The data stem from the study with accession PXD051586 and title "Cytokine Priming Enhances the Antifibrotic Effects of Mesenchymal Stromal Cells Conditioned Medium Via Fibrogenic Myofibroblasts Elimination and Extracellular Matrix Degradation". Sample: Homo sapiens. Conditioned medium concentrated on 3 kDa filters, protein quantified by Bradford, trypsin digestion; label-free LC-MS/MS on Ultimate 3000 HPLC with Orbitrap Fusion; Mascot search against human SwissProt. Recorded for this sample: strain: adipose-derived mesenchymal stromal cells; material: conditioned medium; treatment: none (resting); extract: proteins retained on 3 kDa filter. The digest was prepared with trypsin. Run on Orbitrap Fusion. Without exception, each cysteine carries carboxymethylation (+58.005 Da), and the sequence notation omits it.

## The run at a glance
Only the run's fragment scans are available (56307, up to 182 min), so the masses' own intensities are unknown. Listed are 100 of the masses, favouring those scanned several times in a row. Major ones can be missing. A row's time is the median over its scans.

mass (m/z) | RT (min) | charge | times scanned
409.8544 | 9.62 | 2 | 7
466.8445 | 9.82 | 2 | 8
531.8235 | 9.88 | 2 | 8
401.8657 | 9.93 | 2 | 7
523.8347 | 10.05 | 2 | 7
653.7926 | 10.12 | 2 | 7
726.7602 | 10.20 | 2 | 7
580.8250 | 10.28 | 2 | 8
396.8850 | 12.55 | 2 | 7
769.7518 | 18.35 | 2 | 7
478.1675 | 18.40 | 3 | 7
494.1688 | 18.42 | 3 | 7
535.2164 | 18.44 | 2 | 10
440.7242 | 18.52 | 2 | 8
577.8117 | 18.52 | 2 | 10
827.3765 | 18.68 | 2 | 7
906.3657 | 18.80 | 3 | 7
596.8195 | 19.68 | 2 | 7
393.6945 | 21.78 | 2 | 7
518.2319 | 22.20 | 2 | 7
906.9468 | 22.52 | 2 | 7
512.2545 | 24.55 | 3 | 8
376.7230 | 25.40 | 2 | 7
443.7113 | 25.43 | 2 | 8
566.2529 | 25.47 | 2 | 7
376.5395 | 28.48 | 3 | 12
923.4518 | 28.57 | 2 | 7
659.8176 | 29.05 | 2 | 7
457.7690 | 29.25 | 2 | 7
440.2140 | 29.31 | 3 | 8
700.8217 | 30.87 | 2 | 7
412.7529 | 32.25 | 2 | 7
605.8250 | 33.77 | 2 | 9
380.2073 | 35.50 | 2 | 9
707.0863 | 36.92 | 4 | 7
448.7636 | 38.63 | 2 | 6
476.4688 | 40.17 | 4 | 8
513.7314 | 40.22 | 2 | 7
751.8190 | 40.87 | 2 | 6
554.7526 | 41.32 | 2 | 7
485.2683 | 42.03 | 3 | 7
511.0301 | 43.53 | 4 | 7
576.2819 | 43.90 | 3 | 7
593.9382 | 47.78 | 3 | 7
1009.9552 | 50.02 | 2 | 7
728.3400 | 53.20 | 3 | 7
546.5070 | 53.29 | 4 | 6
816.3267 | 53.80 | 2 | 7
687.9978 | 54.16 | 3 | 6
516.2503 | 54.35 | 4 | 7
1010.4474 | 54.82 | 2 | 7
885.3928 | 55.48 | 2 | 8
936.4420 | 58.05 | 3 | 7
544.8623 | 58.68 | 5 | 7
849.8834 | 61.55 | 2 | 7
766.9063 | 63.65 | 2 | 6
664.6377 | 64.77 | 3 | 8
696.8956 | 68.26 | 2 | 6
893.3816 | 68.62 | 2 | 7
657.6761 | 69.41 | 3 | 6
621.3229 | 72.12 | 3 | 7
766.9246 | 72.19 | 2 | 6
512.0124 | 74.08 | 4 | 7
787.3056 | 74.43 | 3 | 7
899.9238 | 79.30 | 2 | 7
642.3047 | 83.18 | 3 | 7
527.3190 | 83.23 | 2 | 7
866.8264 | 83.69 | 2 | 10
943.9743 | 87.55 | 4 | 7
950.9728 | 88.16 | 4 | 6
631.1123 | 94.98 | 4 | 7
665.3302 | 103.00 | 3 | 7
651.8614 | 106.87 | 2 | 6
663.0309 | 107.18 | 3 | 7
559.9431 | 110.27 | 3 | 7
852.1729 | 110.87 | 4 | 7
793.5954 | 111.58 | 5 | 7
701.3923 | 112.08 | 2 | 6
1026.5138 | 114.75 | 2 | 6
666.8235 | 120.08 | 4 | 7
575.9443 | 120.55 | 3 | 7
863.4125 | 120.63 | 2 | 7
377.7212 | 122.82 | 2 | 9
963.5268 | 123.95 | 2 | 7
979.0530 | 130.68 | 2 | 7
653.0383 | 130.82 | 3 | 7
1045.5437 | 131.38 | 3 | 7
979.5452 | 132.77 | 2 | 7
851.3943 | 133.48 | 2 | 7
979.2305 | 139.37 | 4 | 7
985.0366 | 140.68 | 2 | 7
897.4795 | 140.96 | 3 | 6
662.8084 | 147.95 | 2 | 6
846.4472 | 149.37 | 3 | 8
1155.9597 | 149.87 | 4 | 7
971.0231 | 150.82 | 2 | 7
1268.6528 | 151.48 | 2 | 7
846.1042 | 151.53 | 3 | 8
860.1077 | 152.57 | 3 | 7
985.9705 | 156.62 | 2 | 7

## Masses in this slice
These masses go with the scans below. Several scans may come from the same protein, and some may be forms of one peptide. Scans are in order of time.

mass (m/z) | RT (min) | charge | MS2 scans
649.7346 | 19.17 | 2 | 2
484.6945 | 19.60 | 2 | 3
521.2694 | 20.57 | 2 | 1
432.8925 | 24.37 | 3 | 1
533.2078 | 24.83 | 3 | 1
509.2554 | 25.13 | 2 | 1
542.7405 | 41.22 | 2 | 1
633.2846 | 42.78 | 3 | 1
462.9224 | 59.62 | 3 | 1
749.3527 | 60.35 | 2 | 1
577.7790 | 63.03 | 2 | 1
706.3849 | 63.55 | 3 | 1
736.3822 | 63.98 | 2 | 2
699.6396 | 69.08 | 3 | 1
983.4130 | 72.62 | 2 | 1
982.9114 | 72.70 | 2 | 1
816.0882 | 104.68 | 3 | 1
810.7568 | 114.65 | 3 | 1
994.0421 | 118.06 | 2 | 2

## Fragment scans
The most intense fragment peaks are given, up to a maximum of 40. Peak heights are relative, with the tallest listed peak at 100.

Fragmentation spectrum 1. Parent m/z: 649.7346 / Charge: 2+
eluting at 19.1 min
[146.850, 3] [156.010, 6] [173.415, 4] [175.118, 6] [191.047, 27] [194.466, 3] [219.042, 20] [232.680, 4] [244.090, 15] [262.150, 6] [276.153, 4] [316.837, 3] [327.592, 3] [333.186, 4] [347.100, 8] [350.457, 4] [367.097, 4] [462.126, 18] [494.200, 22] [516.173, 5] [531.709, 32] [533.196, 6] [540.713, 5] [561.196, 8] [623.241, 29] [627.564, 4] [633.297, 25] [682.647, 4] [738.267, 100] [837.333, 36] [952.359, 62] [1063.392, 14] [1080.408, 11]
Top hit: GCQDVDECASR (firm)
Explained peaks: y1 (175.118), a2 (191.047), b2 (219.042), int. QD (244.090), y2 (262.150), y3 (333.186), b3 (347.100), b4 (462.126), y4 (494.200), y9-18^2+ (531.709), a5 (533.196), y9^2+ (540.713), b5 (561.196), y5 (623.241), y6 (738.267), y7 (837.333), y8 (952.359), y9-17 (1063.392)

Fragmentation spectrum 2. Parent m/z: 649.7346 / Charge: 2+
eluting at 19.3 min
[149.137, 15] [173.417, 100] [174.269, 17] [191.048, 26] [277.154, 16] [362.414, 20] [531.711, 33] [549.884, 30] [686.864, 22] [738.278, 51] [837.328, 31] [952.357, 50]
Same precursor as scan 1 and at about the same time. Shared peaks include that scan's y6, y7 and y8.
Top hit: GCQDVDECASR (good)
Explained peaks: a2 (191.048), y9-18^2+ (531.711), y6 (738.278), y7 (837.328), y8 (952.357)

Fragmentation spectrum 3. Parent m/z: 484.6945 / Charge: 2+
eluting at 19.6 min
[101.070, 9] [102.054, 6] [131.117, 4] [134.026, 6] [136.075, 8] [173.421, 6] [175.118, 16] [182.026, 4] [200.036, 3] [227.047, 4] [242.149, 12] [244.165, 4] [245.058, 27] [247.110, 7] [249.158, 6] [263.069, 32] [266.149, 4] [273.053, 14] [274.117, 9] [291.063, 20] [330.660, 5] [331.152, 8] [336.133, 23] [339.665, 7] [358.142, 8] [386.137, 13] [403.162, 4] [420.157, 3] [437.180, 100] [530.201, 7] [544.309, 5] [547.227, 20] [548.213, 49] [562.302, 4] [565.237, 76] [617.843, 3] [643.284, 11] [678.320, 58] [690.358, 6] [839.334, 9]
Top hit: ECLQTCR (firm)
Explained peaks: immonium Q (101.070), a1 (102.054), y1 (175.118), int. LQ (242.149), a2 (263.069), b2-18 (273.053), y4-18^2+ (274.117), b2 (291.063), y5-18^2+ (330.660), y5-17^2+ (331.152), y2 (336.133), y5^2+ (339.665), b3-18 (386.137), int. CLQ (403.162), y3-17 (420.157), y3 (437.180), y4-18 (547.227), y4-17 (548.213), y4 (565.237), y5 (678.320), y6 (839.334)

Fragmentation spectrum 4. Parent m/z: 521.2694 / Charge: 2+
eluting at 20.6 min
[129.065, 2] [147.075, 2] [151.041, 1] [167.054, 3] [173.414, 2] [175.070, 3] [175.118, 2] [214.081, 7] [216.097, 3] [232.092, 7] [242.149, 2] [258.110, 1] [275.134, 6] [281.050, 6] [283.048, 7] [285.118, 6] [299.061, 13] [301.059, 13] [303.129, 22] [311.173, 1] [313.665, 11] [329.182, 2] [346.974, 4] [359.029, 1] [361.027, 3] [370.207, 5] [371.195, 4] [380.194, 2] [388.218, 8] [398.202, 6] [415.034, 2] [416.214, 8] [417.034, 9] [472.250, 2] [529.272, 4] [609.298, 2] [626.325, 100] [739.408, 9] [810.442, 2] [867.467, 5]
Top hit: SSGALPGPAER (firm)
Explained peaks: int. GA (129.065), a2 (147.075), b2 (175.070), y1 (175.118), b3-18 (214.081), int. SGA (216.097), b3 (232.092), int. GAL (242.149), a4 (275.134), b4-18 (285.118), b4 (303.129), y6^2+ (313.665), int. SGAL (329.182), y7^2+ (370.207), a5 (388.218), b5-18 (398.202), b5 (416.214), y4 (472.250), y5 (529.272), y6-17 (609.298), y6 (626.325), y7 (739.408), y8 (810.442), y9 (867.467)

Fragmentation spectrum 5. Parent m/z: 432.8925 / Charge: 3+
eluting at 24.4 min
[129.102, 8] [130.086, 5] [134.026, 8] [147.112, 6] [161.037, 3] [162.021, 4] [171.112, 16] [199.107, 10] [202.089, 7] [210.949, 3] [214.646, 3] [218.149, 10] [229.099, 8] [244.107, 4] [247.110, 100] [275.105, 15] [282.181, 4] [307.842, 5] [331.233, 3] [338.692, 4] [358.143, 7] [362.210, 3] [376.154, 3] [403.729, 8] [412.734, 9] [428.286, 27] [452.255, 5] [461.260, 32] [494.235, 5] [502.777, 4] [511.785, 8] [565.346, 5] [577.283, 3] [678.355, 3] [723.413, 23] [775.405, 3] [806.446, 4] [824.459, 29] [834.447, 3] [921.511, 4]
Top hit: CITPTGTHPLAK (firm)
Explained peaks: y1-18 (129.102), y1-17 (130.086), a1 (134.026), y1 (147.112), int. TP-28 (171.112), int. TP (199.107), y4^2+ (214.646), y2 (218.149), a2 (247.110), b2 (275.105), int. PLA (282.181), y9^3+ (307.842), y3 (331.233), b3-18 (358.143), y7^2+ (362.210), b3 (376.154), y8-18^2+ (403.729), y8^2+ (412.734), y4 (428.286), y9-18^2+ (452.255), y9^2+ (461.260), int. PTGTH (494.235), y10-18^2+ (502.777), y10^2+ (511.785), y5 (565.346), y7 (723.413), y8-18 (806.446), y8 (824.459), y9 (921.511)

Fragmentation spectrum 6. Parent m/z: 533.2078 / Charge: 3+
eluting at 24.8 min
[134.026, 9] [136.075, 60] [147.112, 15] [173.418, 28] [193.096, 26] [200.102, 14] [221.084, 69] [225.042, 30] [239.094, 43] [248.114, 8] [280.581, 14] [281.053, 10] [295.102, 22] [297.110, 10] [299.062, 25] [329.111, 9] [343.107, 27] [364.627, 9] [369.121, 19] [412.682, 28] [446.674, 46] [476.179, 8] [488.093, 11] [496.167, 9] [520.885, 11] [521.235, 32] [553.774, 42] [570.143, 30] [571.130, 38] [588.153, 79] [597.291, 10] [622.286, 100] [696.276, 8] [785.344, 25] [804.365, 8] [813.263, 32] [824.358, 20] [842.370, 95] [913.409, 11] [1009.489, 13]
Top hit: QHCCPAGYTCNVK (firm)
Explained peaks: immonium Y (136.075), y1 (147.112), b2-18 (248.114), b5^2+ (343.107), y7-18^2+ (412.682), int. TCNV (476.179), y4 (521.235), b4-18 (570.143), b4-17 (571.130), b4 (588.153), y5 (622.286), y6 (785.344), b7 (813.263), y7-18 (824.358), y7 (842.370), y8 (913.409)

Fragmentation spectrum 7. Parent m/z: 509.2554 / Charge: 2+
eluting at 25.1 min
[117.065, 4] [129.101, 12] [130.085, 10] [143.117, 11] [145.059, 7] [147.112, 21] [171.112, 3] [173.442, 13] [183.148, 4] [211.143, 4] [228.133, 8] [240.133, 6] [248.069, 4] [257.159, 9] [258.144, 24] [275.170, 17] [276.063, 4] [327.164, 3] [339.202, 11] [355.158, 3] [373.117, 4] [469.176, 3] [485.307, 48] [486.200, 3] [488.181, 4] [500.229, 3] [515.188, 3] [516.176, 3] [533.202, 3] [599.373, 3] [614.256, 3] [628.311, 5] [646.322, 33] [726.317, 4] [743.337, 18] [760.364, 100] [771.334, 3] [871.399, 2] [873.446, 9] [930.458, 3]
Top hit: SGINCPIQK (firm)
Explained peaks: a2 (117.065), y1-18 (129.101), y1-17 (130.085), int. GI-28 (143.117), b2 (145.059), y1 (147.112), int. GI (171.112), int. PI-28 (183.148), int. PI (211.143), int. IN (228.133), b3-18 (240.133), int. NC-28 (248.069), y2-18 (257.159), b3 (258.144), y2 (275.170), int. NC (276.063), int. PIQ (339.202), b4-17 (355.158), int. NCP (373.117), y4 (485.307), int. INCP (486.200), b5-18 (515.188), b5-17 (516.176), b5 (533.202), y5 (646.322), b7-17 (726.317), b7 (743.337), y6 (760.364), b8 (871.399), y7 (873.446), y8 (930.458)

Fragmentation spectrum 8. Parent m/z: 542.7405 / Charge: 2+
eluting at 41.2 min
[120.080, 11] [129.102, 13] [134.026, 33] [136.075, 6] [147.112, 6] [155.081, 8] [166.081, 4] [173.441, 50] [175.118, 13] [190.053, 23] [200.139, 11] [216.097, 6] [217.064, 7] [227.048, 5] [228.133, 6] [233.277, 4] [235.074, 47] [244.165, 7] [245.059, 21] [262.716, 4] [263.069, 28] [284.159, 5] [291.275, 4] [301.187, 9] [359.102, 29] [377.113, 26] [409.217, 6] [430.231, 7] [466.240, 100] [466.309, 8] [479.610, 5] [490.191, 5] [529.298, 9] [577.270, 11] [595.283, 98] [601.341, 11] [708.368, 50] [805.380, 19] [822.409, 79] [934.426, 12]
Top hit: CTNLEGSFR (firm)
Explained peaks: immonium F (120.080), a1 (134.026), y1 (175.118), int. NL-28 (200.139), int. TN (216.097), int. NL (228.133), a2 (235.074), b2-18 (245.059), b2 (263.069), b3-18 (359.102), b3 (377.113), y3 (409.217), y4 (466.240), b4 (490.191), y5-18 (577.270), y5 (595.283), y6 (708.368), y7-17 (805.380), y7 (822.409)

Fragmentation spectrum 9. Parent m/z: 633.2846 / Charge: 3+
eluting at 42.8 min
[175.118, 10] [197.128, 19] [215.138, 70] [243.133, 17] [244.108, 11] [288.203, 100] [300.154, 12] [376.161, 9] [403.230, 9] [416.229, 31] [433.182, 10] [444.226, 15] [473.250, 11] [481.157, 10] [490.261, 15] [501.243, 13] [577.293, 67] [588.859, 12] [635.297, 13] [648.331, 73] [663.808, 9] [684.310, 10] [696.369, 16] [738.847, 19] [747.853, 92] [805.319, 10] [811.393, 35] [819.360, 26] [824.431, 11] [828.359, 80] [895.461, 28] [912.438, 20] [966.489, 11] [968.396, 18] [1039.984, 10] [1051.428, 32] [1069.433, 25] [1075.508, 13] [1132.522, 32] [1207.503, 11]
Top hit: EICPAGHGYTYASSDIR (firm)
Explained peaks: y1 (175.118), a2 (215.138), b2 (243.133), y2 (288.203), y3 (403.230), y4 (490.261), y5 (577.293), y11^2+ (635.297), y6 (648.331), y12^2+ (663.808), y14-18^2+ (738.847), y14^2+ (747.853), y7 (811.393), y15-18^2+ (819.360), y15^2+ (828.359), y8 (912.438), b9-18 (968.396), b10-18 (1069.433), y9 (1075.508), y10 (1132.522)

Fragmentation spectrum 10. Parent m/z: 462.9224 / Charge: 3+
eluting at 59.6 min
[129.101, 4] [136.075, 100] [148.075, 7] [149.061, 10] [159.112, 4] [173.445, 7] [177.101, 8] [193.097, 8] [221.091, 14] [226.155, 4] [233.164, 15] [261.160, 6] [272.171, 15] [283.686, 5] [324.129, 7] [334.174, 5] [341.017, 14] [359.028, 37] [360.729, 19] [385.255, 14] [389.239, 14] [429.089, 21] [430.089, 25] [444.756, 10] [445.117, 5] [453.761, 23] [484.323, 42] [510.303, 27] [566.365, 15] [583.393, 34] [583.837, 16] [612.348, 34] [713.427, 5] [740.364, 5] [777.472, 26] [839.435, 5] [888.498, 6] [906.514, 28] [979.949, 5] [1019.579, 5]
Top hit: YGFIEGHVVIPR (firm)
Explained peaks: immonium Y (136.075), a2 (193.097), b2 (221.091), int. FI-28 (233.164), int. FI (261.160), y2 (272.171), y5-17^2+ (283.686), int. EGH (324.129), y6^2+ (360.729), y3 (385.255), y7^2+ (389.239), y8-18^2+ (444.756), y8^2+ (453.761), y4 (484.323), y9^2+ (510.303), y5-17 (566.365), y5 (583.393), y10^2+ (583.837), y11^2+ (612.348), y7 (777.472), y8-18 (888.498), y8 (906.514)

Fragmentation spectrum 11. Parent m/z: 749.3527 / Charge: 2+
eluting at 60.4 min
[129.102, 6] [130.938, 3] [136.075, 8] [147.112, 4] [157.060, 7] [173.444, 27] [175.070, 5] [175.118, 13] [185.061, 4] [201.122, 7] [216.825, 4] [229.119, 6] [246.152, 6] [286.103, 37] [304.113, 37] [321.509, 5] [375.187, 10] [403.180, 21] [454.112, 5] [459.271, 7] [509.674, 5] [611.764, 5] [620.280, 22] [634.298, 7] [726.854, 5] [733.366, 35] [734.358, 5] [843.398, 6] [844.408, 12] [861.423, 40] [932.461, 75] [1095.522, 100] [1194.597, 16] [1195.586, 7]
Top hit: SSEVYAQLCNVAR (firm)
Explained peaks: immonium Y (136.075), b2-18 (157.060), b2 (175.070), y1 (175.118), int. EV-28 (201.122), int. EV (229.119), y2 (246.152), b3-18 (286.103), b3 (304.113), a4 (375.187), b4 (403.180), y4 (459.271), y5 (620.280), y6 (733.366), y7-17 (844.408), y7 (861.423), y8 (932.461), y9 (1095.522), y10 (1194.597)

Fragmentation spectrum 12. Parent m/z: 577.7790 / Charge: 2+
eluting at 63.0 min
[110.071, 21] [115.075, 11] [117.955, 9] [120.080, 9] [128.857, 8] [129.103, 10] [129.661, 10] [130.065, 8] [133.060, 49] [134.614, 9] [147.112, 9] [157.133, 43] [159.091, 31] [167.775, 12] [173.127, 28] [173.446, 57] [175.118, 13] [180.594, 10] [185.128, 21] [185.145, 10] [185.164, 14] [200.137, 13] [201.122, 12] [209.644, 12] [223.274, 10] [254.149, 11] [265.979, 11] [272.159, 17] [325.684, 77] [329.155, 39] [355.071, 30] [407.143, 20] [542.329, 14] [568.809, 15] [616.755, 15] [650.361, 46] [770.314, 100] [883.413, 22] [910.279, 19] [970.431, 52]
Top hit: ALSIGFETCR (fair)
Explained peaks: immonium F (120.080), a2 (157.133), y1 (175.118), b2 (185.128), b3-18 (254.149), b3 (272.159), y6 (770.314), y7 (883.413), y8 (970.431)

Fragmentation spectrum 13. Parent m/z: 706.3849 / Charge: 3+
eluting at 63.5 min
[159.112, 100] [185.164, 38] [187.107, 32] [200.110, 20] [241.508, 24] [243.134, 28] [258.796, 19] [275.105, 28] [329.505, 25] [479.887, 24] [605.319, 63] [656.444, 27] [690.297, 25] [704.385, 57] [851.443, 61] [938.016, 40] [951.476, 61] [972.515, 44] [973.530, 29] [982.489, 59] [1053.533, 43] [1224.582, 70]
Top hit: unknown

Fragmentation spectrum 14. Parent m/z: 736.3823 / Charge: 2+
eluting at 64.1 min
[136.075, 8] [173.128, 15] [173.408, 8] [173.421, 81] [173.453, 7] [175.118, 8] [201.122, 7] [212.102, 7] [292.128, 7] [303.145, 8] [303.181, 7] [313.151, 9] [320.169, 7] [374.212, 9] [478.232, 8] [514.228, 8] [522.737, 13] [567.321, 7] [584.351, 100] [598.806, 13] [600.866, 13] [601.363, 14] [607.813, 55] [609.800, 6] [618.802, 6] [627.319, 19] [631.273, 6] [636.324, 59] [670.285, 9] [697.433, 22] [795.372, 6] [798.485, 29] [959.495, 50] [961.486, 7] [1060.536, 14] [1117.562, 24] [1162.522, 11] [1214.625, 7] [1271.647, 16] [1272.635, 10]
Top hit: SLGPGTCTLPLAQR (firm)
Explained peaks: a2 (173.128), y1 (175.118), b2 (201.122), int. GPG (212.102), y2 (303.181), int. GPGT (313.151), y3 (374.212), y5-17 (567.321), y5 (584.351), y11-18^2+ (598.806), y11^2+ (607.813), y12-18^2+ (627.319), int. PGTCTL (631.273), y12^2+ (636.324), y6 (697.433), y7 (798.485), y8 (959.495), y9 (1060.536), y10 (1117.562), y11 (1214.625), y12 (1271.647)

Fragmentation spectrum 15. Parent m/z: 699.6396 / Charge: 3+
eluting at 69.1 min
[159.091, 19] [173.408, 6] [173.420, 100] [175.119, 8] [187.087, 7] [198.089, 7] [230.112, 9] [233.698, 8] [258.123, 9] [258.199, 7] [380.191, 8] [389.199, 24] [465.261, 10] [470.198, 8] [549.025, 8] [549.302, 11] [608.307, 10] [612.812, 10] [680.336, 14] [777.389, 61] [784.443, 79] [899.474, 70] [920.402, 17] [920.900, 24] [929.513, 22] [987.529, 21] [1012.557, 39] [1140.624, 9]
Top hit: AWGSECEKCPLPGTEAFR (good)
Explained peaks: immonium W (159.091), y1 (175.119), b2 (258.123), y7-18^2+ (380.191), y7^2+ (389.199), y6 (680.336), y7 (777.389), y16^2+ (920.402), y16^2+ iso1 (920.900), y9 (987.529)
Likely also present: GTTQIDPNWVIR [z=2] - y6 (784.443), y7 (899.474), y8 (1012.557), y9 (1140.624)

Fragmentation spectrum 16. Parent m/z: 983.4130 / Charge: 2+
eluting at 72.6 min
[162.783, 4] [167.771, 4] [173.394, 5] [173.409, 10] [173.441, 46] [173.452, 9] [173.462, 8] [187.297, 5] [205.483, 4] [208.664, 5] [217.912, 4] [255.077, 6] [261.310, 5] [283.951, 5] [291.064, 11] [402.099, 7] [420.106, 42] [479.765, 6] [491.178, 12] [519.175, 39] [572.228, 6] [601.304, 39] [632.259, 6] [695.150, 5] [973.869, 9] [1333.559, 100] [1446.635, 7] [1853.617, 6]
Top hit: CEEVIPDEEFDPQNSR picked at isotope +1 (good)
Explained peaks: b2 (291.064), b3-18 (402.099), b3 (420.106), a4 (491.178), b4 (519.175), y5 (601.304), b5 (632.259), y11 (1333.559), y12 (1446.635)

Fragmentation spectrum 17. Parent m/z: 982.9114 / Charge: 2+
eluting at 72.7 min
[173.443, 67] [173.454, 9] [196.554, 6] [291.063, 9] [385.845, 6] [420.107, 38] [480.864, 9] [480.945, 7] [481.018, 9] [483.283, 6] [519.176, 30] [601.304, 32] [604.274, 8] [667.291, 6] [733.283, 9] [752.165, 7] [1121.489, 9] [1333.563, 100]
Top hit: CEEVIPDEEFDPQNSR (good)
Explained peaks: b2 (291.063), b3 (420.107), b4 (519.176), y5 (601.304), y11^2+ (667.291), y9 (1121.489), y11 (1333.563)

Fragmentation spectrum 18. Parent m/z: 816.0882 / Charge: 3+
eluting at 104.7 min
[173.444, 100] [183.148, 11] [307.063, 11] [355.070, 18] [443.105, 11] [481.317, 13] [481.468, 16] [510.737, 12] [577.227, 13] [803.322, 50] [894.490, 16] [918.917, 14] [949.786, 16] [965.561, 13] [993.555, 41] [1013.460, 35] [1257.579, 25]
Top hit: AVVHGILM[Oxidation]GVPVPFPIPEPDGCK (good)
Explained peaks: y5 (577.227), y7 (803.322), b9 (894.490), a10 (965.561), b10 (993.555), y9 (1013.460), y11 (1257.579)

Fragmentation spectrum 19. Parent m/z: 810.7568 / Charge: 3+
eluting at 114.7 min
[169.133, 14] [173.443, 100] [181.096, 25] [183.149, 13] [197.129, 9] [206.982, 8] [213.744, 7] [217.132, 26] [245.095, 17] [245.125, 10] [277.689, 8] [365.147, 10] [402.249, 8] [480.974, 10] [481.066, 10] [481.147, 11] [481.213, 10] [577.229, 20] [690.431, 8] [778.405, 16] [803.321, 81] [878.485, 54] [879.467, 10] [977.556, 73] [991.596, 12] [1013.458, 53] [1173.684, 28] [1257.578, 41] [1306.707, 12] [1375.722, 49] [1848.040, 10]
Relative to scan 18, this peptide measures about 15.99 Da lighter. Recurring here: that scan's y5, y7, y9 and y11. Moved by the same mass: that scan's b9 to 878.485, b10 to 977.556.
Top hit: AVVHGILMGVPVPFPIPEPDGCK (good)
Explained peaks: int. VP-28 (169.133), int. VP (197.129), y3 (365.147), y5 (577.229), b7 (690.431), y7 (803.321), b9 (878.485), b10 (977.556), y9 (1013.458), b12 (1173.684), y11 (1257.578)

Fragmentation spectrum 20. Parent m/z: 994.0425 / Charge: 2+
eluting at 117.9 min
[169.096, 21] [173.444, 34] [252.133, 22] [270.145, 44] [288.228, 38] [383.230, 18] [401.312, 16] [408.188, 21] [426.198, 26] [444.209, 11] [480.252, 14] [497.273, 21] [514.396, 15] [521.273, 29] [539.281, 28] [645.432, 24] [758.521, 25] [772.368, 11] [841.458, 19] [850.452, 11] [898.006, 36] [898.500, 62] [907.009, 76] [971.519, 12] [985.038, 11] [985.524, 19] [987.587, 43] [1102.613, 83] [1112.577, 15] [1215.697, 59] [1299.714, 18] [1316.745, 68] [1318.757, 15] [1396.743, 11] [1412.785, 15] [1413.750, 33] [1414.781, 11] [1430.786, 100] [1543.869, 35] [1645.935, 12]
Top hit: unidentified

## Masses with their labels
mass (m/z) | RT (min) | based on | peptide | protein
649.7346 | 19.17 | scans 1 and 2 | GCQDVDECASR | LTBP2
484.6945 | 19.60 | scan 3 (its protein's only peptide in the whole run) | ECLQTCR | AMBP (rests on one peptide)
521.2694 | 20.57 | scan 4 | SSGALPGPAER | LTBP2
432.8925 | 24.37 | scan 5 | CITPTGTHPLAK | GRN
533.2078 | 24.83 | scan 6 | QHCCPAGYTCNVK | GRN
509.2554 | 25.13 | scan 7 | SGINCPIQK | NPC2
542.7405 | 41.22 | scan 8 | CTNLEGSFR | LTBP2
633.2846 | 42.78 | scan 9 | EICPAGHGYTYASSDIR | LTBP2
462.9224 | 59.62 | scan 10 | YGFIEGHVVIPR | CD44
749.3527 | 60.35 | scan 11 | SSEVYAQLCNVAR | LTBP2
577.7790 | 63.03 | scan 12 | ALSIGFETCR (uncertain) | CD44, if the peptide is right
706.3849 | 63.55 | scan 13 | unknown | -
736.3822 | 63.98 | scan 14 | SLGPGTCTLPLAQR | LTBP2
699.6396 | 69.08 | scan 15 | AWGSECEKCPLPGTEAFR | LTBP2
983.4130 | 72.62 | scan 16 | CEEVIPDEEFDPQNSR picked at isotope +1 | LTBP2
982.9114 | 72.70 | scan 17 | CEEVIPDEEFDPQNSR | LTBP2
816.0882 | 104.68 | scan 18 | AVVHGILM[Oxidation]GVPVPFPIPEPDGCK | NPC2
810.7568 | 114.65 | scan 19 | AVVHGILMGVPVPFPIPEPDGCK | NPC2
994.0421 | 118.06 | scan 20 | unknown | -

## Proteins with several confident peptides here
- Scans 1, 2, 4, 8, 9, 11, 14, 15, 16 and 17: 8 peptides of Latent-transforming growth factor beta-binding protein 2 (LTBP2, Q14767). These scans cover residues 218-233, 677-690, 704-738, 760-770, 1025-1033, 1048-1058 and 1628-1640 of its 1821 residues.
- Scans 5 and 6: 2 peptides of Progranulin (GRN, P28799). These scans cover residues 178-189 and 479-491 of its 593 residues.
- Scans 7, 18 and 19: 2 peptides of NPC intracellular cholesterol transporter 2 (NPC2, P61916). These scans cover residues 72-103 of its 151 residues.